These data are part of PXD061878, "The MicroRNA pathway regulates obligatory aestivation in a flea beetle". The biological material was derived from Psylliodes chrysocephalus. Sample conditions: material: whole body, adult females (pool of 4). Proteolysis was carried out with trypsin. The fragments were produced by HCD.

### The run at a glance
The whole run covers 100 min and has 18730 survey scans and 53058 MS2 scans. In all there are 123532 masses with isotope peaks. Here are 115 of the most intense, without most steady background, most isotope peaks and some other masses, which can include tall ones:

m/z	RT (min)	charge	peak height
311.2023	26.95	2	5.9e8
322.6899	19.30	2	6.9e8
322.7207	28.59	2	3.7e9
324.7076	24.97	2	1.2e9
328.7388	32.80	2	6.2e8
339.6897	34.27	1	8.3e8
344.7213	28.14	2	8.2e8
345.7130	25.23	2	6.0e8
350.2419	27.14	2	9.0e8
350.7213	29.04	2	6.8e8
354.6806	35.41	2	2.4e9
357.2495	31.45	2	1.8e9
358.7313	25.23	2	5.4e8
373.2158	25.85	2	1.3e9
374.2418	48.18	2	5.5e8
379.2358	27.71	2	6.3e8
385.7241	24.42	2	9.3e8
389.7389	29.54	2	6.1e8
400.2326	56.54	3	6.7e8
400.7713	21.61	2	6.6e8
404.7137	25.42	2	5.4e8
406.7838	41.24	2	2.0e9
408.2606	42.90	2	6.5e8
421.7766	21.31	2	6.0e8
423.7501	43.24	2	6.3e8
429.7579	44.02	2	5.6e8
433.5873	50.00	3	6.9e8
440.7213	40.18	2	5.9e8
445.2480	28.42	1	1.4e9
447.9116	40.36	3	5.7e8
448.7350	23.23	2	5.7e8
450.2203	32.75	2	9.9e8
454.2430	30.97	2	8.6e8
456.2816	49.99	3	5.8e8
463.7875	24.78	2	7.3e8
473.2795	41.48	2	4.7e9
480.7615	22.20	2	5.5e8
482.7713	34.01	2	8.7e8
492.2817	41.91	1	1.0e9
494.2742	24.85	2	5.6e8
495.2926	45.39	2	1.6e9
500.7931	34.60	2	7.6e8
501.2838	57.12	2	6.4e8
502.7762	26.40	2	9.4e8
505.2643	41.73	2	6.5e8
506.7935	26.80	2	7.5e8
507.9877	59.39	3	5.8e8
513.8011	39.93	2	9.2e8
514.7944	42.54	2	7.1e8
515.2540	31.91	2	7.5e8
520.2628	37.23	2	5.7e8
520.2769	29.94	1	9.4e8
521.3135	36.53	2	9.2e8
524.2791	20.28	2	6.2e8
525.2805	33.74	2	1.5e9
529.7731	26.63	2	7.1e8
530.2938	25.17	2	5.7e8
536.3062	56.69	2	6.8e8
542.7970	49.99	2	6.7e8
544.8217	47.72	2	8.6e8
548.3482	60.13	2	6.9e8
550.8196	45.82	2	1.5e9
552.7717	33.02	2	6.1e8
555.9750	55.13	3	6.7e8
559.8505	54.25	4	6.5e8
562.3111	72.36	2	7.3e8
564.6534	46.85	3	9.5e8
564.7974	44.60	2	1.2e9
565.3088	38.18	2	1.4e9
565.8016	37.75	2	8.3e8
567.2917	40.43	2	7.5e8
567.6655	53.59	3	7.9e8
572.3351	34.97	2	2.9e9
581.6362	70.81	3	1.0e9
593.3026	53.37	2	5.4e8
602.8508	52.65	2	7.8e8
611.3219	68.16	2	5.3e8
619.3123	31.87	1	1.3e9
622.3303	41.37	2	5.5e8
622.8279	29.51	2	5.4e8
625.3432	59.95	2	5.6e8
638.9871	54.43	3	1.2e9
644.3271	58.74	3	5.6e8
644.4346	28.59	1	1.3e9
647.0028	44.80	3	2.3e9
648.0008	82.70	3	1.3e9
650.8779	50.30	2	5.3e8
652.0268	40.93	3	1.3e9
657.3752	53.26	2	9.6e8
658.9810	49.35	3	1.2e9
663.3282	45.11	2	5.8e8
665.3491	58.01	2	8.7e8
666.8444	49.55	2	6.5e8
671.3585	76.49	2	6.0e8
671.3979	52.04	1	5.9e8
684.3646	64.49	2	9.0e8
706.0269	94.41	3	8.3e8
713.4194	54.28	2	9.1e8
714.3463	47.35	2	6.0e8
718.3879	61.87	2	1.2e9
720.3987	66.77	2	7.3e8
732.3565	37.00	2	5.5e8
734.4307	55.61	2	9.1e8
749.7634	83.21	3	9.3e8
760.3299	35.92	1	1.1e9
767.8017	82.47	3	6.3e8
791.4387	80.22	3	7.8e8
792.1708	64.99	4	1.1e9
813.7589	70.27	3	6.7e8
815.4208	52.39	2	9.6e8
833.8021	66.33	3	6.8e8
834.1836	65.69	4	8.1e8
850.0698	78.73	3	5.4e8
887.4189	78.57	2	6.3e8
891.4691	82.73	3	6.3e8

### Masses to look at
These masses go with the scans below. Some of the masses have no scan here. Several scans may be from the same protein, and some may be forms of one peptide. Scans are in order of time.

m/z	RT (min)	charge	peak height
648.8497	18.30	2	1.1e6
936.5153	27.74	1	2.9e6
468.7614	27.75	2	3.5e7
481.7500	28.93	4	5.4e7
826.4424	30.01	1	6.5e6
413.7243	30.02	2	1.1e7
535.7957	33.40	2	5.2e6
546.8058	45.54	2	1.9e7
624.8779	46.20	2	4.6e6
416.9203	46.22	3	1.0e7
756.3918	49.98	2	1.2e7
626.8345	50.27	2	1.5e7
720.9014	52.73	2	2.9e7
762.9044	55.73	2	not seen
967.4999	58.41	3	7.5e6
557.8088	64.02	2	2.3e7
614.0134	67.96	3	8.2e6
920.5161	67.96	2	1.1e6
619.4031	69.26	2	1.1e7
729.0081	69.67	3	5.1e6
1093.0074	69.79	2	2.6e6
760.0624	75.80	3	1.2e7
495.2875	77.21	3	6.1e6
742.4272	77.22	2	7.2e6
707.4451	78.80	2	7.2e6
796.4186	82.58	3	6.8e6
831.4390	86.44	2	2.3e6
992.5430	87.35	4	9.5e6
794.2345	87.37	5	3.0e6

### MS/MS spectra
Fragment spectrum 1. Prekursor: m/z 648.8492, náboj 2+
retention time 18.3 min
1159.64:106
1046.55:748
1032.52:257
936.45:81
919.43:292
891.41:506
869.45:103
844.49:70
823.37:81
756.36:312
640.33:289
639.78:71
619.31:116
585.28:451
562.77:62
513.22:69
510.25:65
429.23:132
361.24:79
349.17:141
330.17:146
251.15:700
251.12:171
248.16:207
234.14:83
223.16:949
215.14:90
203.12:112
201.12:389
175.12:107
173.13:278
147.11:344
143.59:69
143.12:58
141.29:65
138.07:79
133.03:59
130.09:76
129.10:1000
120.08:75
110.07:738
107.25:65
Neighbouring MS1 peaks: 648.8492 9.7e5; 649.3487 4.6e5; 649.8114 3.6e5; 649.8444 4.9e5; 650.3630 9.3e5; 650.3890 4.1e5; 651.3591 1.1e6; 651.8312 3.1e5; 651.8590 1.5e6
What each peak is:
| m/z | ion |
|---|---|
| 147.11 | y1 |
| 248.16 | y2 |
| 361.24 | y3 |
| 844.49 | y7 |
| 1046.55 | y9 |
| 1159.64 | y10 |
| 251.15 | b2 |
| 823.37 | b7 |
| 936.45 | b8 |
| 129.10 | y1-18 |
| 130.09 | y1-17 |
| 919.43 | b8-17 |
| 223.16 | a2 |
| 640.33 | parent-17^2 |
| 173.13 | internal IS-28 |
| 201.12 | internal IS |
| 215.14 | internal LT |
| 110.07 | imm. H |
Best match: HISDNQQLLTK (99%)
From: Uncharacterized protein (PSYICH_LOCUS1471, A0A9P0G809)

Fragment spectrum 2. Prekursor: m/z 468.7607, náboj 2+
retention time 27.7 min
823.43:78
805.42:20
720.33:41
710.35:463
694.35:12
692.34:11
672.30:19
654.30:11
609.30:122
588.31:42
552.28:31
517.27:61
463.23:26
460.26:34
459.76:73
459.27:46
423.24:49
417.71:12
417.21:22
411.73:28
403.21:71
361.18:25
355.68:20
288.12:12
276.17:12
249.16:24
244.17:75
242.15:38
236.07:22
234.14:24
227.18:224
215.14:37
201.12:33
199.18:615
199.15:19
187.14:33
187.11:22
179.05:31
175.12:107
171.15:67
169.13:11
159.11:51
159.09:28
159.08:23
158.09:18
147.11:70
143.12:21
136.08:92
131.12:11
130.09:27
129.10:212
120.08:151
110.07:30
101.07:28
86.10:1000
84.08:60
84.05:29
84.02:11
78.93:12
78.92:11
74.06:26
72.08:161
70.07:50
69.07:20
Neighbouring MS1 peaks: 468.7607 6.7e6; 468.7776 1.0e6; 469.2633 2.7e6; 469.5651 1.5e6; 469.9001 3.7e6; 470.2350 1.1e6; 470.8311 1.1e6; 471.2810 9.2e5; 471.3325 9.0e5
What each peak is:
| m/z | ion |
|---|---|
| 175.12 | y1 |
| 276.17 | y2 |
| 423.24 | y3 |
| 552.28 | y4 |
| 609.30 | y5 |
| 710.35 | y6 |
| 355.68 | y6^2 |
| 823.43 | y7 |
| 227.18 | b2 |
| 158.09 | y1-17 |
| 692.34 | y6-18 |
| 805.42 | y7-18 |
| 403.21 | y7-18^2 |
| 199.18 | a2 |
| 459.76 | parent-18^2 |
| 159.08 | internal TG |
| 187.14 | internal LT-28 |
| 215.14 | internal LT |
| 288.12 | internal TGE |
| 74.06 | imm. T |
| 84.05 | imm. E-18 |
| 86.10 | imm. L/I |
| 120.08 | imm. F |
Best match: ILTGEFTR (99%)
From: Trifunctional purine biosynthetic protein adenosine-3 (PSYICH_LOCUS6474, A0A9P0CQ12)

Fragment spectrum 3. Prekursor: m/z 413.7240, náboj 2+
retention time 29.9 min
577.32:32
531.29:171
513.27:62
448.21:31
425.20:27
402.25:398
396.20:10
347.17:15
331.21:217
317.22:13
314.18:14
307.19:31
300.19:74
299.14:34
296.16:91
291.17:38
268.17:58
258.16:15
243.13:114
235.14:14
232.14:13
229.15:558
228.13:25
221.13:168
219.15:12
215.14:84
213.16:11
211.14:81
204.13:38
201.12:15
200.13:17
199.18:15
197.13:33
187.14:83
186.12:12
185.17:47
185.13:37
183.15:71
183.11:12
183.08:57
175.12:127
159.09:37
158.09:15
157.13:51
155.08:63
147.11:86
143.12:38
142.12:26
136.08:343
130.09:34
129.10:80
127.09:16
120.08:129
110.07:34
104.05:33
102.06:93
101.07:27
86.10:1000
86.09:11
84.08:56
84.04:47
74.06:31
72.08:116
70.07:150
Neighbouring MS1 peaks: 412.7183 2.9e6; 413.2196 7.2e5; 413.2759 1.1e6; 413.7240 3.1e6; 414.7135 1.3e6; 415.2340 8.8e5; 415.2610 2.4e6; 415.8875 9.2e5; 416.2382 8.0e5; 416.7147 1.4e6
What each peak is:
| m/z | ion |
|---|---|
| 175.12 | y1 |
| 331.21 | y3 |
| 402.25 | y4 |
| 531.29 | y5 |
| 183.08 | b2 |
| 296.16 | b3 |
| 425.20 | b4 |
| 158.09 | y1-17 |
| 513.27 | y5-18 |
| 314.18 | y6-17^2 |
| 84.04 | a1 |
| 155.08 | a2 |
| 268.17 | a3 |
| 157.13 | internal AL-28 |
| 185.13 | internal AL |
| 215.14 | internal LE-28 |
| 228.13 | internal AGV |
| 243.13 | internal LE |
| 72.08 | imm. V |
| 86.10 | imm. L/I |
| 101.07 | imm. Q |
| 102.06 | imm. E |
Best match: (pyro)-QALEAGVR (99%)
From: Trifunctional purine biosynthetic protein adenosine-3 (PSYICH_LOCUS6474, A0A9P0CQ12)

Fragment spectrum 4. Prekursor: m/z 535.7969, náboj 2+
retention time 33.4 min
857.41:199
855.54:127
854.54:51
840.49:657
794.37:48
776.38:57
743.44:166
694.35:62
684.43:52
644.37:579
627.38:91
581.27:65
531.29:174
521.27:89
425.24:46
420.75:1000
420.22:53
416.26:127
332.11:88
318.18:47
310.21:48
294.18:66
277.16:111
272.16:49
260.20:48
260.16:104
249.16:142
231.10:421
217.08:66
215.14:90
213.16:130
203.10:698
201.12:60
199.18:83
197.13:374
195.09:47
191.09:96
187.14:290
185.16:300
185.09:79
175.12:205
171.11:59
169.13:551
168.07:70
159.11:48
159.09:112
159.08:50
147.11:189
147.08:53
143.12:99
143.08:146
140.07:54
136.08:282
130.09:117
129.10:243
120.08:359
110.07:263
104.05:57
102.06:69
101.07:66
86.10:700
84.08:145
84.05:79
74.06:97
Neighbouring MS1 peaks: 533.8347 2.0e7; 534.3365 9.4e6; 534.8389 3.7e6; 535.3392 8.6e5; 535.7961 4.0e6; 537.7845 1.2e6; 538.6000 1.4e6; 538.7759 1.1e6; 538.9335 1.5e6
What each peak is:
| m/z | ion |
|---|---|
| 175.12 | y1 |
| 416.26 | y3 |
| 531.29 | y4 |
| 644.37 | y5 |
| 743.44 | y6 |
| 840.49 | y7 |
| 420.75 | y7^2 |
| 231.10 | b2 |
| 74.06 | a1 |
| 203.10 | a2 |
| 169.13 | internal PV-28 |
| 185.16 | internal VL-28 |
| 197.13 | internal PV |
| 213.16 | internal VL |
| 310.21 | internal PVL |
| 425.24 | internal PVLD |
| 84.05 | imm. E-18 |
| 86.10 | imm. L/I |
| 101.07 | imm. Q |
| 102.06 | imm. E |
Best match: TEPVLDQLR (99%)
From: Uncharacterized protein (PSYICH_LOCUS1471, A0A9P0G809)

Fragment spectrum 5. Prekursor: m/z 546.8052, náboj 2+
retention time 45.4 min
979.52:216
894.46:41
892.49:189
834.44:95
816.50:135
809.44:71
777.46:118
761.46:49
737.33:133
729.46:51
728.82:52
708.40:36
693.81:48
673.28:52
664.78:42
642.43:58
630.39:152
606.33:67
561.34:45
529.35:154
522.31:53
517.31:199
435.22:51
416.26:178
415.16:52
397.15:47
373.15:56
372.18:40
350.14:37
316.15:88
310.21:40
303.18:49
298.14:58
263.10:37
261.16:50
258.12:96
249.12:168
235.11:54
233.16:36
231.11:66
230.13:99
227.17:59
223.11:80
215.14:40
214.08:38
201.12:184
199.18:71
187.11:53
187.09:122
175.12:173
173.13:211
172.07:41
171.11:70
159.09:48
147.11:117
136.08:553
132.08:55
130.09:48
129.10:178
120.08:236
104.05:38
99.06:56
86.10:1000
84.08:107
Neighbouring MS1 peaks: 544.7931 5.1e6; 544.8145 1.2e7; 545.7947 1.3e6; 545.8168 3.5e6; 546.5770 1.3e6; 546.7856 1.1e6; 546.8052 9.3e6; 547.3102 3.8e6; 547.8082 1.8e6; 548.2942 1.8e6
What each peak is:
| m/z | ion |
|---|---|
| 175.12 | y1 |
| 303.18 | y2 |
| 416.26 | y3 |
| 529.35 | y4 |
| 642.43 | y5 |
| 729.46 | y6 |
| 816.50 | y7 |
| 249.12 | a2 |
| 435.22 | internal FSSL |
| 86.10 | imm. L/I |
| 120.08 | imm. F |
Best match: EFSSLILQR (99%)
From: VWFA domain-containing protein (PSYICH_LOCUS4565, A0A9P0CR17)

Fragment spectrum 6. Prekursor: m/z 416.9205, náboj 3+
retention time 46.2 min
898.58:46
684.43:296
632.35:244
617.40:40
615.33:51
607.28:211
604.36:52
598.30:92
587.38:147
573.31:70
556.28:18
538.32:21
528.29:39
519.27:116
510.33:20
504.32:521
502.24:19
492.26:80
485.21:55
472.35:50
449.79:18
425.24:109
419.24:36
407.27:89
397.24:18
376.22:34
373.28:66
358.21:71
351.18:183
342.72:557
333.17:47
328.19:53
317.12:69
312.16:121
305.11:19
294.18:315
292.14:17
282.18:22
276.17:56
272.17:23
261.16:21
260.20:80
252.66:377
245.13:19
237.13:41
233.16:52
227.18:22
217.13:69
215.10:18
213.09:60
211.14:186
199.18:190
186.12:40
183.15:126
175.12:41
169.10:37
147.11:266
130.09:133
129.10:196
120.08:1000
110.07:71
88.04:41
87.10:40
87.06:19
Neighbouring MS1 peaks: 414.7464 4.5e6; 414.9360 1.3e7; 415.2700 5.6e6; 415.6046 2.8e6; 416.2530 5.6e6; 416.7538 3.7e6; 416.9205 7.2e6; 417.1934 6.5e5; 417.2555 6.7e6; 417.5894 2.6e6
What each peak is:
| m/z | ion |
|---|---|
| 147.11 | y1 |
| 294.18 | y2 |
| 407.27 | y3 |
| 504.32 | y4 |
| 252.66 | y4^2 |
| 617.40 | y5 |
| 898.58 | y8 |
| 449.79 | y8^2 |
| 351.18 | b3 |
| 519.27 | b5 |
| 632.35 | b6 |
| 129.10 | y1-18 |
| 130.09 | y1-17 |
| 276.17 | y2-18 |
| 333.17 | b3-18 |
| 502.24 | b5-17 |
| 615.33 | b6-17 |
| 87.06 | a1 |
| 186.12 | a2 |
| 604.36 | a6 |
| 169.10 | internal PA |
| 183.15 | internal LP-28 |
| 199.18 | internal LL-28 |
| 211.14 | internal LP |
| 227.18 | internal LL |
| 233.16 | internal LF-28 |
| 237.13 | internal VH |
| 261.16 | internal LF |
| 282.18 | internal PAL |
| 358.21 | internal PLF |
| 419.24 | internal HPAL |
| 110.07 | imm. H |
| 120.08 | imm. F |
Best match: NVHPALLPLFK (99%)
From: Trifunctional purine biosynthetic protein adenosine-3 (PSYICH_LOCUS6474, A0A9P0CQ12)

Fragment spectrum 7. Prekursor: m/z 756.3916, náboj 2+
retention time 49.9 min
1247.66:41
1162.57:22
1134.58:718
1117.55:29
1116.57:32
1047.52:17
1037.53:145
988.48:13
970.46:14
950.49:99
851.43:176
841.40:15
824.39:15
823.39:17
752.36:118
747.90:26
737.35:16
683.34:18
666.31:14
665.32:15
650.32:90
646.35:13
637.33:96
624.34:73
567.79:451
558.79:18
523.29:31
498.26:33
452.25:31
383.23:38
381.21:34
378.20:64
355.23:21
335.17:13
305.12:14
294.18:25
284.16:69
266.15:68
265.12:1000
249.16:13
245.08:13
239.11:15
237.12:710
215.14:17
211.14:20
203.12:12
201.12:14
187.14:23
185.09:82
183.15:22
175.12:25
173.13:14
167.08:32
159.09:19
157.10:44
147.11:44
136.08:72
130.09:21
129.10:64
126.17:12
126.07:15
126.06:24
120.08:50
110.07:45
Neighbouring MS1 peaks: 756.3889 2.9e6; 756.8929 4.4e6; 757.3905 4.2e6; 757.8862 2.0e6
What each peak is:
| m/z | ion |
|---|---|
| 147.11 | y1 |
| 294.18 | y2 |
| 381.21 | y3 |
| 452.25 | y4 |
| 523.29 | y5 |
| 637.33 | y6 |
| 752.36 | y7 |
| 851.43 | y8 |
| 950.49 | y9 |
| 1037.53 | y10 |
| 1134.58 | y11 |
| 567.79 | y11^2 |
| 1247.66 | y12 |
| 624.34 | y12^2 |
| 265.12 | b2 |
| 378.20 | b3 |
| 129.10 | y1-18 |
| 130.09 | y1-17 |
| 1116.57 | y11-18 |
| 1117.55 | y11-17 |
| 558.79 | y11-18^2 |
| 237.12 | a2 |
| 157.10 | internal PS-28 |
| 167.08 | internal PS-18 |
| 183.15 | internal IP-28 |
| 185.09 | internal PS |
| 211.14 | internal IP |
| 266.15 | internal PSV-18 |
| 284.16 | internal PSV |
| 383.23 | internal PSVV |
| 498.26 | internal PSVVD |
| 120.08 | imm. F |
| 136.08 | imm. Y |
Best match: TYIPSVVDNAASFK (99%)
From: Trifunctional purine biosynthetic protein adenosine-3 (PSYICH_LOCUS6474, A0A9P0CQ12)

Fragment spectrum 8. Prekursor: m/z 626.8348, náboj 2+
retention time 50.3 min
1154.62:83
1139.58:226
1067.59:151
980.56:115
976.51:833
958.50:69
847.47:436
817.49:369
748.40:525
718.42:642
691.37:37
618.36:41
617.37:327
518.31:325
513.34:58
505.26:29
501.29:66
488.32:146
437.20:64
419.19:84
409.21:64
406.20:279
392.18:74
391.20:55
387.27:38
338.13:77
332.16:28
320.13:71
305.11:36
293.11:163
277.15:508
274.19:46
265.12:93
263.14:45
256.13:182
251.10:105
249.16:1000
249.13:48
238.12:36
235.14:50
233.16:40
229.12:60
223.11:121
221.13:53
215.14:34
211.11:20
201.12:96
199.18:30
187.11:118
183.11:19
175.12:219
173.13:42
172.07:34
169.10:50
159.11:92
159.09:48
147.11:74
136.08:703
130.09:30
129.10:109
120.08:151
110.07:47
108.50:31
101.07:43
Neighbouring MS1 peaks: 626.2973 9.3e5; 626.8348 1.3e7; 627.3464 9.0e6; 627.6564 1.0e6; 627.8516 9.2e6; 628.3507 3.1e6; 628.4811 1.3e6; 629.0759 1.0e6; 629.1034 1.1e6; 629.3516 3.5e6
What each peak is:
| m/z | ion |
|---|---|
| 175.12 | y1 |
| 274.19 | y2 |
| 387.27 | y3 |
| 488.32 | y4 |
| 617.37 | y5 |
| 748.40 | y6 |
| 847.47 | y7 |
| 976.51 | y8 |
| 1139.58 | y9 |
| 277.15 | b2 |
| 406.20 | b3 |
| 505.26 | b4 |
| 958.50 | y8-18 |
| 249.16 | a2 |
| 201.12 | internal EV-28 |
| 211.11 | internal EV-18 |
| 215.14 | internal TI |
| 229.12 | internal EV |
| 265.12 | internal YE-28 |
| 293.11 | internal YE |
| 392.18 | internal YEV |
| 136.08 | imm. Y |
Best match: IYEVMETIVR (99%)
From: VWFA domain-containing protein (PSYICH_LOCUS4565, A0A9P0CR17)
Another precursor seems to contribute: VSSYVTVPFVR (2+, m/z 627.35): b2 187.11, b4 437.20, y4 518.31, y6 718.42, y7 817.49, y8 980.56, y9 1067.59, y10 1154.62

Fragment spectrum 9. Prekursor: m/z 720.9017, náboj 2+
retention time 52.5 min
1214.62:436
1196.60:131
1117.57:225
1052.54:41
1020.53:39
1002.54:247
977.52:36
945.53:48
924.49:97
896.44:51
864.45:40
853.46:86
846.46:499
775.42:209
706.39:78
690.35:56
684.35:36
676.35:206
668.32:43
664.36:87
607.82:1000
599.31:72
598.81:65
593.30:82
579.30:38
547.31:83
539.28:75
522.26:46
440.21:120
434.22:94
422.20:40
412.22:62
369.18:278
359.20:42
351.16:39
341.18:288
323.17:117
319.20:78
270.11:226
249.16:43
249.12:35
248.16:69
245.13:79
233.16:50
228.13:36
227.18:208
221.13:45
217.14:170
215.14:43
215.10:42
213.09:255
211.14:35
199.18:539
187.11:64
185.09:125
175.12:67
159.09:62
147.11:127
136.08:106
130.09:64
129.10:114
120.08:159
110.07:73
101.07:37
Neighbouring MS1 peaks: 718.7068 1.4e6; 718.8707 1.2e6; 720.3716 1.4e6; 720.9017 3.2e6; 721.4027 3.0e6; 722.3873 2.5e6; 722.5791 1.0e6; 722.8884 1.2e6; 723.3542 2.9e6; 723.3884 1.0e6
What each peak is:
| m/z | ion |
|---|---|
| 147.11 | y1 |
| 248.16 | y2 |
| 319.20 | y3 |
| 434.22 | y4 |
| 547.31 | y5 |
| 676.35 | y6 |
| 775.42 | y7 |
| 846.46 | y8 |
| 945.53 | y9 |
| 1002.54 | y10 |
| 1117.57 | y11 |
| 1214.62 | y12 |
| 607.82 | y12^2 |
| 664.36 | y13^2 |
| 227.18 | b2 |
| 129.10 | y1-18 |
| 130.09 | y1-17 |
| 1196.60 | y12-18 |
| 598.81 | y12-18^2 |
| 599.31 | y12-17^2 |
| 199.18 | a2 |
| 185.09 | internal PD-28 |
| 211.14 | internal LP |
| 213.09 | internal PD |
| 228.13 | internal GVA |
| 270.11 | internal PDG |
| 369.18 | internal PDGV |
| 440.21 | internal PDGVA |
| 539.28 | internal PDGVAV |
Best match: ILPDGVAVELDATK (99%)
From: Trifunctional purine biosynthetic protein adenosine-3 (PSYICH_LOCUS6474, A0A9P0CQ12)

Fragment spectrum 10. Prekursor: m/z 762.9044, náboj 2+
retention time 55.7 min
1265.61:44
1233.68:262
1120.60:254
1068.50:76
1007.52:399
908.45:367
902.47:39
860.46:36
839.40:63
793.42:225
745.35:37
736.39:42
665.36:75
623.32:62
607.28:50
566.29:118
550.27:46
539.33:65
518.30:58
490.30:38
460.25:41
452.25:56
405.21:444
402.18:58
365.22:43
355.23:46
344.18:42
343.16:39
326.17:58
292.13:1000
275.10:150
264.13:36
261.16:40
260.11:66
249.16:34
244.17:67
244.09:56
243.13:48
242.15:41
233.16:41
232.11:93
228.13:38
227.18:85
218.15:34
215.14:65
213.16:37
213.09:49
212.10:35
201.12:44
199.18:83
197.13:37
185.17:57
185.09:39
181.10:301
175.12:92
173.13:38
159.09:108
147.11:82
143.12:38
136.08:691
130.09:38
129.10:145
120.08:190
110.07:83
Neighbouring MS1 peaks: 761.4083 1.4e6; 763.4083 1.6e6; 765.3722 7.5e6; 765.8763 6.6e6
What each peak is:
| m/z | ion |
|---|---|
| 147.11 | y1 |
| 218.15 | y2 |
| 365.22 | y3 |
| 452.25 | y4 |
| 566.29 | y5 |
| 665.36 | y6 |
| 793.42 | y8 |
| 908.45 | y9 |
| 1007.52 | y10 |
| 1120.60 | y11 |
| 1233.68 | y12 |
| 292.13 | b2 |
| 405.21 | b3 |
| 518.30 | b4 |
| 860.46 | b8 |
| 129.10 | y1-18 |
| 130.09 | y1-17 |
| 201.12 | y2-17 |
| 275.10 | b2-17 |
| 264.13 | a2 |
| 490.30 | a4 |
| 185.17 | internal LV-28 |
| 199.18 | internal LL-28 |
| 213.16 | internal LV |
| 227.18 | internal LL |
| 228.13 | internal GAV |
| 242.15 | internal QL |
| 244.09 | internal DGA |
| 343.16 | internal VDGA |
| 355.23 | internal QLL |
| 120.08 | imm. F |
| 136.08 | imm. Y |
Best match: YQLLVDGAVNSFAK (99%)
From: VWFA domain-containing protein (PSYICH_LOCUS4565, A0A9P0CR17)

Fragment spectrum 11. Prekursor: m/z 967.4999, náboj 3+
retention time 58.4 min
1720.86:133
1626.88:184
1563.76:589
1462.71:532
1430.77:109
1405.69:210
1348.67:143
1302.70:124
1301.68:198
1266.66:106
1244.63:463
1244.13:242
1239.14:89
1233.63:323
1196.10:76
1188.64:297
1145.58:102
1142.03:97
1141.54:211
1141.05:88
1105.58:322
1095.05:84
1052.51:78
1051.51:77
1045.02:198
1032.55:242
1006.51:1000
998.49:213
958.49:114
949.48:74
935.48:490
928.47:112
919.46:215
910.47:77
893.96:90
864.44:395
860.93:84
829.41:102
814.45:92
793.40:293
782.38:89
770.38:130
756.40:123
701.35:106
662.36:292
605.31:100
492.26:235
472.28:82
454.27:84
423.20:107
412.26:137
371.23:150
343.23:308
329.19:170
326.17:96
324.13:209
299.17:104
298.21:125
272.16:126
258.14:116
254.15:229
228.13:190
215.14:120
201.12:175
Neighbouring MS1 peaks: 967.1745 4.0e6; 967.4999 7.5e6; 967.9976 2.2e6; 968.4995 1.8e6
What each peak is:
| m/z | ion |
|---|---|
| 756.40 | y7 |
| 919.46 | y8 |
| 1032.55 | y9 |
| 1188.64 | y11 |
| 1430.77 | y13 |
| 1626.88 | y15 |
| 893.96 | y16^2 |
| 958.49 | y17^2 |
| 1095.05 | y20^2 |
| 1145.58 | y21^2 |
| 1196.10 | y22^2 |
| 1244.63 | y23^2 |
| 298.21 | b3 |
| 412.26 | b4 |
| 949.48 | y17-18^2 |
Best match: LAINPTTVSSQ(deam)C(cam)PVELGVLYTNHGTVK selected as M+1 (90%)
From: VWFA domain-containing protein (PSYICH_LOCUS4565, A0A9P0CR17)

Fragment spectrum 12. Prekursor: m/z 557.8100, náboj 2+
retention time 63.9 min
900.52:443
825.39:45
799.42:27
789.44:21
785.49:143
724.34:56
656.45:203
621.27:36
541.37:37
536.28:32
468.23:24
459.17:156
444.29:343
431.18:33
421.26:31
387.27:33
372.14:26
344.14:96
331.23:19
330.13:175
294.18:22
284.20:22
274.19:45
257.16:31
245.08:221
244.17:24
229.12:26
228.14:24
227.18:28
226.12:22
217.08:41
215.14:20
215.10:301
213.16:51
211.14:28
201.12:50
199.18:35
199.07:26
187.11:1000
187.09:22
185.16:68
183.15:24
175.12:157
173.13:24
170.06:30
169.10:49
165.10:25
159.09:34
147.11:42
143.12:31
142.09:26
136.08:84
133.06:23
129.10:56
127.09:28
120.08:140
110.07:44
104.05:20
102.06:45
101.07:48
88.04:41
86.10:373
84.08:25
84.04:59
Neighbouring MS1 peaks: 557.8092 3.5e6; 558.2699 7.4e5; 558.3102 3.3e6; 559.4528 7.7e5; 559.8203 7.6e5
What each peak is:
| m/z | ion |
|---|---|
| 175.12 | y1 |
| 274.19 | y2 |
| 387.27 | y3 |
| 444.29 | y4 |
| 656.45 | y6 |
| 785.49 | y7 |
| 900.52 | y8 |
| 215.10 | b2 |
| 330.13 | b3 |
| 459.17 | b4 |
| 257.16 | y2-17 |
| 88.04 | a1 |
| 187.11 | a2 |
| 431.18 | a4 |
| 185.16 | internal VL-28 |
| 201.12 | internal EV-28 |
| 213.16 | internal VL |
| 217.08 | internal DE-28 |
| 229.12 | internal EV |
| 245.08 | internal DE |
| 284.20 | internal LGL |
| 344.14 | internal VDE |
| 84.04 | imm. E-18 |
| 86.10 | imm. L/I |
| 102.06 | imm. E |
Best match: DVDEVLGLVR (99%)
From: Trifunctional purine biosynthetic protein adenosine-3 (PSYICH_LOCUS6474, A0A9P0CQ12)
Another precursor seems to contribute: FC(cam)ELAVQTGMDVFR (3+, m/z 558.27): y3 421.26, y4 536.28, b5 621.27, y6 724.34, y7 825.39

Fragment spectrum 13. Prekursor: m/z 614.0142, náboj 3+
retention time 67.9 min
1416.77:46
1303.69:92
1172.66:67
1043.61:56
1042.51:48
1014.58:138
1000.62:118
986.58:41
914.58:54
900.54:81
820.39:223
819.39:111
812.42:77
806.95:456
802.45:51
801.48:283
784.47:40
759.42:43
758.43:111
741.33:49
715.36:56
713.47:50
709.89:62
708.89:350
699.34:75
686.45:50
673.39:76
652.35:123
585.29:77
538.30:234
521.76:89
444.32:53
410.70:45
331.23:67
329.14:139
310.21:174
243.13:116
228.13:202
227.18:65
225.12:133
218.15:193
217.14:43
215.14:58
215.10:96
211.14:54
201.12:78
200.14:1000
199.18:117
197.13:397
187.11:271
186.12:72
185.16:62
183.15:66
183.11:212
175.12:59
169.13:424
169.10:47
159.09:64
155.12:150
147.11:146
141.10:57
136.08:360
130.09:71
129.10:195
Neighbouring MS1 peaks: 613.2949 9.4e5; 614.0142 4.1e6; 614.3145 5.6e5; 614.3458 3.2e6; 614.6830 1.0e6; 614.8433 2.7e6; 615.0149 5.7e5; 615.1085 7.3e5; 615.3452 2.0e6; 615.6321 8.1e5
What each peak is:
| m/z | ion |
|---|---|
| 147.11 | y1 |
| 218.15 | y2 |
| 331.23 | y3 |
| 444.32 | y4 |
| 673.39 | y6 |
| 801.48 | y7 |
| 1043.61 | y9 |
| 1172.66 | y10 |
| 1303.69 | y11 |
| 652.35 | y11^2 |
| 1416.77 | y12 |
| 708.89 | y12^2 |
| 758.43 | y13^2 |
| 806.95 | y14^2 |
| 538.30 | y14^3 |
| 228.13 | b2 |
| 129.10 | y1-18 |
| 130.09 | y1-17 |
| 201.12 | y2-17 |
| 200.14 | a2 |
| 169.13 | internal PV-28 |
| 183.15 | internal LP-28 |
| 197.13 | internal PV |
| 199.18 | internal II-28 |
| 211.14 | internal LP |
| 215.14 | internal EL-28 |
| 225.12 | internal EL-18 |
| 227.18 | internal II |
| 243.13 | internal EL |
| 310.21 | internal LPV |
| 699.34 | internal PVIMEE |
Best match: NLPVIMEELKNDIIAK (99%)
From: Uncharacterized protein (PSYICH_LOCUS1471, A0A9P0G809)

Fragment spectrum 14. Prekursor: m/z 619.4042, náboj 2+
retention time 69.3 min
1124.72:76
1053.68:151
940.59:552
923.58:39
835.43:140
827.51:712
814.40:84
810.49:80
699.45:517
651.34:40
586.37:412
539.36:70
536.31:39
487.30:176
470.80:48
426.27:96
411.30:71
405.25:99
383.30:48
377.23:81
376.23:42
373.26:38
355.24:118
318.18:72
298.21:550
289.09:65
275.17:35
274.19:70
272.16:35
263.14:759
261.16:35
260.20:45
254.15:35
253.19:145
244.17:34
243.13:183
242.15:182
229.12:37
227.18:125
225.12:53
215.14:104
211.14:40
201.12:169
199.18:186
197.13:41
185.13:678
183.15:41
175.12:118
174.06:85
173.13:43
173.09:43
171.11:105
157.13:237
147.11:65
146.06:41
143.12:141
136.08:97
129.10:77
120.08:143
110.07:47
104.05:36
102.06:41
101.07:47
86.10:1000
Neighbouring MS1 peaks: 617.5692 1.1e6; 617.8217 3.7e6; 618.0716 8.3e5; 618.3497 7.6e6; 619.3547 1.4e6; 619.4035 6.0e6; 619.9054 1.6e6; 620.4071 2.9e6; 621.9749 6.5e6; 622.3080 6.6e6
What each peak is:
| m/z | ion |
|---|---|
| 175.12 | y1 |
| 274.19 | y2 |
| 373.26 | y3 |
| 487.30 | y4 |
| 586.37 | y5 |
| 699.45 | y6 |
| 827.51 | y7 |
| 940.59 | y8 |
| 470.80 | y8^2 |
| 1053.68 | y9 |
| 1124.72 | y10 |
| 185.13 | b2 |
| 298.21 | b3 |
| 411.30 | b4 |
| 539.36 | b5 |
| 810.49 | y7-17 |
| 923.58 | y8-17 |
| 157.13 | a2 |
| 383.30 | a4 |
| 199.18 | internal IL-28 |
| 227.18 | internal IL |
| 242.15 | internal LQ |
| 355.24 | internal ILQ |
| 426.27 | internal AILQ |
| 86.10 | imm. L/I |
| 101.07 | imm. Q |
Best match: IAILQIVNVVR (99%)
From: Uncharacterized protein (PSYICH_LOCUS1471, A0A9P0G809)

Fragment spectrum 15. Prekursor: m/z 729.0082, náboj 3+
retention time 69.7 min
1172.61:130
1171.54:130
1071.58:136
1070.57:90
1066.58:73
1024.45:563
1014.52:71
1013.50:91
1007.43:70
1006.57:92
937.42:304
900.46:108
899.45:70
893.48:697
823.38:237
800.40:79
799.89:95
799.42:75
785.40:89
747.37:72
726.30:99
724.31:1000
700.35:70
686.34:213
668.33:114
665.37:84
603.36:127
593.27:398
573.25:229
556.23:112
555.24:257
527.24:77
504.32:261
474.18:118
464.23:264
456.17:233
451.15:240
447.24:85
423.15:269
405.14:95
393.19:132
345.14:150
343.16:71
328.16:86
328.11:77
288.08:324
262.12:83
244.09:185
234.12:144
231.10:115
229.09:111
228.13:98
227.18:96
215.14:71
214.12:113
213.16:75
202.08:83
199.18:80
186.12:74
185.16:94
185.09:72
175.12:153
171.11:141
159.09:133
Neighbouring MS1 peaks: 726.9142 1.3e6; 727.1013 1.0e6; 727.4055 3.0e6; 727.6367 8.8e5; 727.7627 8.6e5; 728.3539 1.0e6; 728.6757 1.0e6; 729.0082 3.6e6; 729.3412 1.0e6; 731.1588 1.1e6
What each peak is:
| m/z | ion |
|---|---|
| 175.12 | y1 |
| 393.19 | y3 |
| 464.23 | y4 |
| 593.27 | y5 |
| 724.31 | y6 |
| 823.38 | y7 |
| 937.42 | y8 |
| 1024.45 | y9 |
| 231.10 | b2 |
| 474.18 | b4 |
| 573.25 | b5 |
| 686.34 | b6 |
| 785.40 | b7 |
| 899.45 | b8 |
| 1013.50 | b9 |
| 1007.43 | y9-17 |
| 328.11 | b3-18 |
| 456.17 | b4-18 |
| 555.24 | b5-18 |
| 668.33 | b6-18 |
| 185.16 | internal VI-28 |
| 186.12 | internal VN-28 |
| 202.08 | internal SN |
| 213.16 | internal VI |
| 214.12 | internal VN |
| 228.13 | internal QV |
| 229.09 | internal NN |
| 234.12 | internal NF-28 |
| 244.09 | internal DQ |
| 262.12 | internal NF |
| 328.16 | internal VNN |
| 343.16 | internal DQV |
| 345.14 | internal TDQ |
Best match: ETDQVIVNNFSNVMEASMR selected as M+1 (99%)
From: Trifunctional purine biosynthetic protein adenosine-3 (PSYICH_LOCUS6474, A0A9P0CQ12)

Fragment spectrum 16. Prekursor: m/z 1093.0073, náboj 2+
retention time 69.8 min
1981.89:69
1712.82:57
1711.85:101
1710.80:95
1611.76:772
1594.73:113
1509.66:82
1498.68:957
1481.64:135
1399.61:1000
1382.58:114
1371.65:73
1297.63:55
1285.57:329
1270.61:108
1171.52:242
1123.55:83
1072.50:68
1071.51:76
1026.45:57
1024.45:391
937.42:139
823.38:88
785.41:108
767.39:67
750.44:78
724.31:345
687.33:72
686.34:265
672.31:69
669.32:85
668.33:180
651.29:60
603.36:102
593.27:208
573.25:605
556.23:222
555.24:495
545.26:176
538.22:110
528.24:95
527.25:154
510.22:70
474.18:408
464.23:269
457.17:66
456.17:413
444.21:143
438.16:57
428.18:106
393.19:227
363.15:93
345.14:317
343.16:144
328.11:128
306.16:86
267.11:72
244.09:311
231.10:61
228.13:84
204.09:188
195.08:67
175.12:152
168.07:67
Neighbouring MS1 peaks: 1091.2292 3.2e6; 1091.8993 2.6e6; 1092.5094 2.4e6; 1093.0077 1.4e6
What each peak is:
| m/z | ion |
|---|---|
| 175.12 | y1 |
| 306.16 | y2 |
| 393.19 | y3 |
| 464.23 | y4 |
| 593.27 | y5 |
| 724.31 | y6 |
| 823.38 | y7 |
| 937.42 | y8 |
| 1024.45 | y9 |
| 1171.52 | y10 |
| 1285.57 | y11 |
| 1399.61 | y12 |
| 1498.68 | y13 |
| 1611.76 | y14 |
| 231.10 | b2 |
| 474.18 | b4 |
| 573.25 | b5 |
| 686.34 | b6 |
| 785.41 | b7 |
| 1382.58 | y12-17 |
| 1481.64 | y13-17 |
| 1594.73 | y14-17 |
| 328.11 | b3-18 |
| 456.17 | b4-18 |
| 555.24 | b5-18 |
| 668.33 | b6-18 |
| 767.39 | b7-18 |
| 545.26 | a5 |
| 228.13 | internal QV |
| 244.09 | internal DQ |
| 343.16 | internal DQV |
| 345.14 | internal TDQ |
| 444.21 | internal TDQV |
Best match: ETDQVIVNNFSNVMEASMR selected as M+1 (99%)
From: Trifunctional purine biosynthetic protein adenosine-3 (PSYICH_LOCUS6474, A0A9P0CQ12)

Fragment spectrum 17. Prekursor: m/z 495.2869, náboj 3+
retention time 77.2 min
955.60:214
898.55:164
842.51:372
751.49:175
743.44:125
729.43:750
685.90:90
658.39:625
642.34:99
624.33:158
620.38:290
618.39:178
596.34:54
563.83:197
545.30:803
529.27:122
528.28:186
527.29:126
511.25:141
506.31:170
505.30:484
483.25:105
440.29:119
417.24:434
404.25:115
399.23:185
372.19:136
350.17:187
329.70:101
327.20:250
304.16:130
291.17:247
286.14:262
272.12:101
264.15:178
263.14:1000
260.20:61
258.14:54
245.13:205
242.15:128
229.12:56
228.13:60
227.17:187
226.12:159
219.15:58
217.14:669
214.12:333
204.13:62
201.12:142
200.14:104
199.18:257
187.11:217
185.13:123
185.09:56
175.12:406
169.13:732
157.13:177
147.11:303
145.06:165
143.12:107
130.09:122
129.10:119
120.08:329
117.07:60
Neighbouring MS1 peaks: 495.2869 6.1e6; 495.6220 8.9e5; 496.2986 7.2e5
What each peak is:
| m/z | ion |
|---|---|
| 175.12 | y1 |
| 304.16 | y2 |
| 417.24 | y3 |
| 545.30 | y4 |
| 658.39 | y5 |
| 329.70 | y5^2 |
| 729.43 | y6 |
| 842.51 | y7 |
| 955.60 | y8 |
| 145.06 | b2 |
| 529.27 | b6 |
| 642.34 | b7 |
| 527.29 | y4-18 |
| 528.28 | y4-17 |
| 264.15 | y4-18^2 |
| 226.12 | b3-18 |
| 511.25 | b6-18 |
| 624.33 | b7-18 |
| 117.07 | a2 |
| 272.12 | internal VDG |
| 286.14 | internal DGI |
| 399.23 | internal DGIL |
Best match: GSVDGILLALQLER (99%)
From: VWFA domain-containing protein (PSYICH_LOCUS4565, A0A9P0CR17)

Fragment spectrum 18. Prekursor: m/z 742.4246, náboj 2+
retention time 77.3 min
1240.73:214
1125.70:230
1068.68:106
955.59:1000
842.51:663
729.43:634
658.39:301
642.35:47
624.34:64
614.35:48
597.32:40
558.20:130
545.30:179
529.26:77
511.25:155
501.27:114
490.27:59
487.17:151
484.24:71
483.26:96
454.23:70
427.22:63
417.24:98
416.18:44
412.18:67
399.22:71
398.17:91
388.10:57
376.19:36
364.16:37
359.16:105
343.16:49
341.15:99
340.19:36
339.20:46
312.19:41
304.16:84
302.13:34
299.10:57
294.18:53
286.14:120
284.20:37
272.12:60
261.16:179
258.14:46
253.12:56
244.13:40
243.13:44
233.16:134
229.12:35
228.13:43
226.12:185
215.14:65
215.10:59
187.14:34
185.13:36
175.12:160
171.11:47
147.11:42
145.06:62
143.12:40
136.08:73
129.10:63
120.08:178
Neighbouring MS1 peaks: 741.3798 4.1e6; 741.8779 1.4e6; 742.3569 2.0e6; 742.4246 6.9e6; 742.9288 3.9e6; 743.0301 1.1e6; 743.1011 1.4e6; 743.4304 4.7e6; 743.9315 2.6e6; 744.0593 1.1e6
The same neutral mass as scan 17, in a different charge state and at about the same time. Shared peaks include that scan's y1, y2, y3, y4, y5, y6, y7 and y8.
What each peak is:
| m/z | ion |
|---|---|
| 175.12 | y1 |
| 304.16 | y2 |
| 417.24 | y3 |
| 545.30 | y4 |
| 658.39 | y5 |
| 729.43 | y6 |
| 842.51 | y7 |
| 955.59 | y8 |
| 1068.68 | y9 |
| 1125.70 | y10 |
| 1240.73 | y11 |
| 145.06 | b2 |
| 244.13 | b3 |
| 359.16 | b4 |
| 416.18 | b5 |
| 529.26 | b6 |
| 642.35 | b7 |
| 226.12 | b3-18 |
| 341.15 | b4-18 |
| 398.17 | b5-18 |
| 511.25 | b6-18 |
| 624.34 | b7-18 |
| 501.27 | a6 |
| 614.35 | a7 |
| 143.12 | internal GI-28 |
| 171.11 | internal GI |
| 185.13 | internal LA |
| 215.10 | internal VD |
| 215.14 | internal LE-28 |
| 243.13 | internal LE |
| 272.12 | internal VDG |
| 284.20 | internal GIL |
| 286.14 | internal DGI |
| 302.13 | internal SVD |
| 399.22 | internal DGIL |
Best match: GSVDGILLALQLER (99%)
From: VWFA domain-containing protein (PSYICH_LOCUS4565, A0A9P0CR17)

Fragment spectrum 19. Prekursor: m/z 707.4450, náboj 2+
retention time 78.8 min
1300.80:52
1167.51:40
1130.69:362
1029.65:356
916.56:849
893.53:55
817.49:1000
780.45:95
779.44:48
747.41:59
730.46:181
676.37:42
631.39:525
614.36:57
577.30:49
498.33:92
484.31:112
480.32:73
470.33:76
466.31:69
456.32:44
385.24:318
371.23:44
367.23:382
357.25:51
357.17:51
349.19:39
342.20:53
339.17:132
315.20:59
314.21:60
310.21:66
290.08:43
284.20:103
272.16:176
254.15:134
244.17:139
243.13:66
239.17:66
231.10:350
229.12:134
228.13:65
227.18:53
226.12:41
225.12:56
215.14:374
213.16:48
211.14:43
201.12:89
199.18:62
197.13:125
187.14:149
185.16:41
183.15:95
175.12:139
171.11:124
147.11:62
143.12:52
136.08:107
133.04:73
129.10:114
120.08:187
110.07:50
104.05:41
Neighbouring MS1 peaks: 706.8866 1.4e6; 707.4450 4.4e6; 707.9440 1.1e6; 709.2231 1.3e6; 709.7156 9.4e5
What each peak is:
| m/z | ion |
|---|---|
| 175.12 | y1 |
| 631.39 | y5 |
| 730.46 | y6 |
| 817.49 | y7 |
| 916.56 | y8 |
| 1029.65 | y9 |
| 1130.69 | y10 |
| 1300.80 | y12 |
| 171.11 | b2 |
| 284.20 | b3 |
| 385.24 | b4 |
| 498.33 | b5 |
| 614.36 | y5-17 |
| 367.23 | b4-18 |
| 480.32 | b5-18 |
| 143.12 | a2 |
| 357.25 | a4 |
| 470.33 | a5 |
| 185.16 | internal LV-28 |
| 187.14 | internal IT-28 |
| 197.13 | internal VP |
| 213.16 | internal LV |
| 215.14 | internal IT |
| 254.15 | internal GIT-18 |
| 272.16 | internal GIT |
| 314.21 | internal TLV |
| 120.08 | imm. F |
Best match: IGITLVSVPFIVR (99%)
From: DUF1279 domain-containing protein (PSYICH_LOCUS3453, A0A9P0CKF9)

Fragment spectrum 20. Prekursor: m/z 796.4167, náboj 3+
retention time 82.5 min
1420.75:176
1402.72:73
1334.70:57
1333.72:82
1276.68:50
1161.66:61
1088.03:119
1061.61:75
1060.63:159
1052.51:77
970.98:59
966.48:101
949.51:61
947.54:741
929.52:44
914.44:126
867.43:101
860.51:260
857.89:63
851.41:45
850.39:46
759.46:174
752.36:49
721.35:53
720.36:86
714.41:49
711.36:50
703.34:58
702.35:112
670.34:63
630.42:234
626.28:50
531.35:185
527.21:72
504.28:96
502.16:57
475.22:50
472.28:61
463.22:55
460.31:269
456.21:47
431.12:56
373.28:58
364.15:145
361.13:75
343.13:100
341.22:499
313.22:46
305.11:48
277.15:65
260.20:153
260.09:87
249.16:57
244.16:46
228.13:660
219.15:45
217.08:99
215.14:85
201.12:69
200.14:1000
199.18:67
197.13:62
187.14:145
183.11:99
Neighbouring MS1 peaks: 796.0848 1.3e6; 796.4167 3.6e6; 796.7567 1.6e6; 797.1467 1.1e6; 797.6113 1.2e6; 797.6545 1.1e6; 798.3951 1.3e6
What each peak is:
| m/z | ion |
|---|---|
| 260.20 | y2 |
| 373.28 | y3 |
| 187.14 | y3^2 |
| 460.31 | y4 |
| 531.35 | y5 |
| 630.42 | y6 |
| 759.46 | y7 |
| 860.51 | y8 |
| 947.54 | y9 |
| 1060.63 | y10 |
| 1333.72 | y13 |
| 1420.75 | y14 |
| 228.13 | b2 |
| 341.22 | b3 |
| 504.28 | b4 |
| 720.36 | b6 |
| 867.43 | b7 |
| 966.48 | b8 |
| 702.35 | b6-18 |
| 850.39 | b7-17 |
| 200.14 | a2 |
| 313.22 | a3 |
| 183.11 | internal LS-18 |
| 197.13 | internal TL-18 |
| 201.12 | internal LS |
| 215.14 | internal TL |
| 217.08 | internal SE |
| 249.16 | internal LY-28 |
| 260.09 | internal SGD |
| 277.15 | internal LY |
| 361.13 | internal SGDT |
| 364.15 | internal SEF |
| 463.22 | internal SEFV |
| 527.21 | internal YSEF |
Best match: NILYSEFVSGDTLSTEVASIIK selected as M+1 (99%)
From: VWFA domain-containing protein (PSYICH_LOCUS4565, A0A9P0CR17)

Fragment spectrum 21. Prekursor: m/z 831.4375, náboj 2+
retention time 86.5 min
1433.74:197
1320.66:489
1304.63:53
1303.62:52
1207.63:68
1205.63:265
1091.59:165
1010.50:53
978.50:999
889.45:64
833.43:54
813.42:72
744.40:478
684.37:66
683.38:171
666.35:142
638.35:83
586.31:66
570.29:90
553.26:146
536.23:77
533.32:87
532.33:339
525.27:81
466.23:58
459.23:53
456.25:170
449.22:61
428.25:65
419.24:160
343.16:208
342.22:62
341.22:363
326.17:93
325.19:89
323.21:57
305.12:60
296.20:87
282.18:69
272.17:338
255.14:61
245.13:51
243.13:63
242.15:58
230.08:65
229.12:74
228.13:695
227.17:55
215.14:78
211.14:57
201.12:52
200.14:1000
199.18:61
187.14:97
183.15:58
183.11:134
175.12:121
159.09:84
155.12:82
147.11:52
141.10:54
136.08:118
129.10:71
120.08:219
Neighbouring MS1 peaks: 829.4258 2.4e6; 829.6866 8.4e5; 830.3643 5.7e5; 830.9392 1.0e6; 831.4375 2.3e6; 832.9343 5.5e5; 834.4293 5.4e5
What each peak is:
| m/z | ion |
|---|---|
| 175.12 | y1 |
| 272.17 | y2 |
| 419.24 | y3 |
| 532.33 | y4 |
| 744.40 | y6 |
| 978.50 | y8 |
| 1091.59 | y9 |
| 1205.63 | y10 |
| 1320.66 | y11 |
| 1433.74 | y12 |
| 228.13 | b2 |
| 341.22 | b3 |
| 456.25 | b4 |
| 570.29 | b5 |
| 683.38 | b6 |
| 255.14 | y2-17 |
| 1303.62 | y11-17 |
| 323.21 | b3-18 |
| 553.26 | b5-17 |
| 666.35 | b6-17 |
| 813.42 | b7-17 |
| 200.14 | a2 |
| 428.25 | a4 |
| 199.18 | internal LL-28 |
| 201.12 | internal LD-28 |
| 227.17 | internal LL |
| 229.12 | internal LD |
| 230.08 | internal DN |
| 245.13 | internal FP |
| 326.17 | internal PDL |
| 343.16 | internal LDN |
| 120.08 | imm. F |
| 1304.63 | y11-17 iso1 |
Best match: NLLDNLFSPDLFPR selected as M+1 (99%)
From: Regucalcin (PSYICH_LOCUS3954, A0A9P0CMY3)

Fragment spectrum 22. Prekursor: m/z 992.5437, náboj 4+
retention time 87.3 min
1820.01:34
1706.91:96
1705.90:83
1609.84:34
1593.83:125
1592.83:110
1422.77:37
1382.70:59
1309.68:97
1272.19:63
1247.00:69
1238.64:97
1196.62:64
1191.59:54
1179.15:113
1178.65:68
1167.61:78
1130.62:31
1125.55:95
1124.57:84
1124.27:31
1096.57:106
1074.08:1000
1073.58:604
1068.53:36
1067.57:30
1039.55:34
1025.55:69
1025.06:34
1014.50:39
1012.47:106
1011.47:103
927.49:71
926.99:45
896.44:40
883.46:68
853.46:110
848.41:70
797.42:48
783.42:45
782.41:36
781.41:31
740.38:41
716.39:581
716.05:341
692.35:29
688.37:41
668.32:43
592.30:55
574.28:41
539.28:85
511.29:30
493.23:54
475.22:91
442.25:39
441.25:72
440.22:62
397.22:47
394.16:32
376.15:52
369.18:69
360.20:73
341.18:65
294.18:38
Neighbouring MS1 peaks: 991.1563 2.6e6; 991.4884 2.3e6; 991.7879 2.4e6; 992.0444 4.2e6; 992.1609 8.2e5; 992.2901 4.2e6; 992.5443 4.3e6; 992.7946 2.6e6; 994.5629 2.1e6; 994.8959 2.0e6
What each peak is:
| m/z | ion |
|---|---|
| 883.46 | y7 |
| 1039.55 | y9 |
| 1096.57 | y10 |
| 1167.61 | y11 |
| 1238.64 | y12 |
| 1309.68 | y13 |
| 926.99 | y17^2 |
| 1025.06 | y19^2 |
| 1073.58 | y20^2 |
| 716.05 | y20^3 |
| 1422.77 | b14 |
| 1705.90 | b16 |
| 853.46 | b16^2 |
| 1178.65 | b22^2 |
| 294.18 | internal PPV |
| 369.18 | internal PDGV |
| 397.22 | internal WPI |
| 440.22 | internal PDGVA |
| 441.25 | internal PPVF |
| 539.28 | internal PDGVAV |
| 716.39 | y20^3 iso1 |
| 927.49 | y17^2 iso1 |
| 1074.08 | y20^2 iso1 |
| 1179.15 | b22^2 iso1 |
| 1706.91 | b16 iso1 |
Best match: ILPDGVAVELDATKWPIPPVFPWLAAAGGVHESELLR selected as M+3 (90%)
From: Trifunctional purine biosynthetic protein adenosine-3 (PSYICH_LOCUS6474, A0A9P0CQ12)

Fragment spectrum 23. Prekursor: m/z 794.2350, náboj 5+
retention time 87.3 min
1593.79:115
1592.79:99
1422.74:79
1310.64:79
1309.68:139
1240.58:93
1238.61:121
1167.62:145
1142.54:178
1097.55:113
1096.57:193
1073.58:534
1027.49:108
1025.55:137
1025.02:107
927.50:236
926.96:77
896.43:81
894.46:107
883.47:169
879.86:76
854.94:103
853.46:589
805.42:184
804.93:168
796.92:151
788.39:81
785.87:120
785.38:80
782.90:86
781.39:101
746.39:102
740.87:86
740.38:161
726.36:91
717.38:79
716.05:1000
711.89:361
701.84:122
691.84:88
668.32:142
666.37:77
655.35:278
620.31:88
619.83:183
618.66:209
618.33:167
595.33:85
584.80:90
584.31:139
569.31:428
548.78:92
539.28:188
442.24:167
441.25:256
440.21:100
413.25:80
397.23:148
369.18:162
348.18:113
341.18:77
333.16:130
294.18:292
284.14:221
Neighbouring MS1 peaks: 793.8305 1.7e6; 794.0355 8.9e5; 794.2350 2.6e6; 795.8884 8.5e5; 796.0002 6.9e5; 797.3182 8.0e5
What each peak is:
| m/z | ion |
|---|---|
| 746.39 | y6 |
| 883.47 | y7 |
| 442.24 | y7^2 |
| 1096.57 | y10 |
| 548.78 | y10^2 |
| 1167.62 | y11 |
| 584.31 | y11^2 |
| 619.83 | y12^2 |
| 1309.68 | y13 |
| 655.35 | y13^2 |
| 569.31 | y16^3 |
| 618.33 | y17^3 |
| 1073.58 | y20^2 |
| 716.05 | y20^3 |
| 711.89 | b14^2 |
| 804.93 | b15^2 |
| 853.46 | b16^2 |
| 284.14 | internal WP |
| 294.18 | internal PPV |
| 369.18 | internal PDGV |
| 397.23 | internal WPI |
| 441.25 | internal PPVF |
| 539.28 | internal PDGVAV |
| 618.66 | y17^3 iso1 |
Best match: ILPDGVAVELDATKWPIPPVFPWLAAAGGVHESELLR selected as M+3 (90%)
From: Trifunctional purine biosynthetic protein adenosine-3 (PSYICH_LOCUS6474, A0A9P0CQ12)

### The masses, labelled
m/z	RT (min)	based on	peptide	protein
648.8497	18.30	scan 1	HISDNQQLLTK	Uncharacterized protein (A0A9P0G809)
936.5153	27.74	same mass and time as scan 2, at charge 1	ILTGEFTR	Trifunctional purine biosynthetic protein adenosine-3 (A0A9P0CQ12)
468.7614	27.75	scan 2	ILTGEFTR	Trifunctional purine biosynthetic protein adenosine-3 (A0A9P0CQ12)
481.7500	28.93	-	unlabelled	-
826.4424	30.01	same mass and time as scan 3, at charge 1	(pyro)-QALEAGVR	Trifunctional purine biosynthetic protein adenosine-3 (A0A9P0CQ12)
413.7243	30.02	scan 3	(pyro)-QALEAGVR	Trifunctional purine biosynthetic protein adenosine-3 (A0A9P0CQ12)
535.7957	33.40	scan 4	TEPVLDQLR	Uncharacterized protein (A0A9P0G809)
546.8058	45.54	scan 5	EFSSLILQR	VWFA domain-containing protein (A0A9P0CR17)
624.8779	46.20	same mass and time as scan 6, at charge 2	NVHPALLPLFK	Trifunctional purine biosynthetic protein adenosine-3 (A0A9P0CQ12)
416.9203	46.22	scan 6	NVHPALLPLFK	Trifunctional purine biosynthetic protein adenosine-3 (A0A9P0CQ12)
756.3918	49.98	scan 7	TYIPSVVDNAASFK	Trifunctional purine biosynthetic protein adenosine-3 (A0A9P0CQ12)
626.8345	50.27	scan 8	IYEVMETIVR	VWFA domain-containing protein (A0A9P0CR17)
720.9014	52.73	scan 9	ILPDGVAVELDATK	Trifunctional purine biosynthetic protein adenosine-3 (A0A9P0CQ12)
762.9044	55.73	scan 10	YQLLVDGAVNSFAK	VWFA domain-containing protein (A0A9P0CR17)
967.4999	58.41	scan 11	LAINPTTVSSQ(deam)C(cam)PVELGVLYTNHGTVK selected as M+1	VWFA domain-containing protein (A0A9P0CR17)
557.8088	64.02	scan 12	DVDEVLGLVR	Trifunctional purine biosynthetic protein adenosine-3 (A0A9P0CQ12)
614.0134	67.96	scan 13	NLPVIMEELKNDIIAK	Uncharacterized protein (A0A9P0G809)
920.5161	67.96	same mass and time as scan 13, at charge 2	NLPVIMEELKNDIIAK	Uncharacterized protein (A0A9P0G809)
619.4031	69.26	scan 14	IAILQIVNVVR	Uncharacterized protein (A0A9P0G809)
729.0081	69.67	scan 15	ETDQVIVNNFSNVMEASMR selected as M+1	Trifunctional purine biosynthetic protein adenosine-3 (A0A9P0CQ12)
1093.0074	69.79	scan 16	ETDQVIVNNFSNVMEASMR selected as M+1	Trifunctional purine biosynthetic protein adenosine-3 (A0A9P0CQ12)
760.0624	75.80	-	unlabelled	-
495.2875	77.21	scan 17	GSVDGILLALQLER	VWFA domain-containing protein (A0A9P0CR17)
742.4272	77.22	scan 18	GSVDGILLALQLER	VWFA domain-containing protein (A0A9P0CR17)
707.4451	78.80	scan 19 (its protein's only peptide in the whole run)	IGITLVSVPFIVR	DUF1279 domain-containing protein (A0A9P0CKF9) (rests on one peptide)
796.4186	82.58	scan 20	NILYSEFVSGDTLSTEVASIIK selected as M+1	VWFA domain-containing protein (A0A9P0CR17)
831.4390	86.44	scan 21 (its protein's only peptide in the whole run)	NLLDNLFSPDLFPR selected as M+1	Regucalcin (A0A9P0CMY3) (rests on one peptide)
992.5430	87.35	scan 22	ILPDGVAVELDATKWPIPPVFPWLAAAGGVHESELLR selected as M+3	Trifunctional purine biosynthetic protein adenosine-3 (A0A9P0CQ12)
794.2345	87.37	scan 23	ILPDGVAVELDATKWPIPPVFPWLAAAGGVHESELLR selected as M+3	Trifunctional purine biosynthetic protein adenosine-3 (A0A9P0CQ12)

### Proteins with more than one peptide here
- Scans 1, 4, 13 and 14: 4 peptides of Uncharacterized protein (PSYICH_LOCUS1471, A0A9P0G809). These scans cover residues 29-39, 118-133, 205-215 and 475-483 of its 727 residues.
- Scans 2, 3, 6, 7, 9, 12, 15, 16, 22 and 23: 8 peptides of Trifunctional purine biosynthetic protein adenosine-3 (PSYICH_LOCUS6474, A0A9P0CQ12). These scans cover residues 695-731, 747-756, 770-802, 895-902, 910-920 and 927-934 of its 1004 residues.
- Scans 5, 8, 10, 11, 17, 18 and 20: 6 peptides of VWFA domain-containing protein (PSYICH_LOCUS4565, A0A9P0CR17). These scans cover residues 74-82, 201-227, 305-318, 355-376, 393-406 and 505-514 of its 772 residues.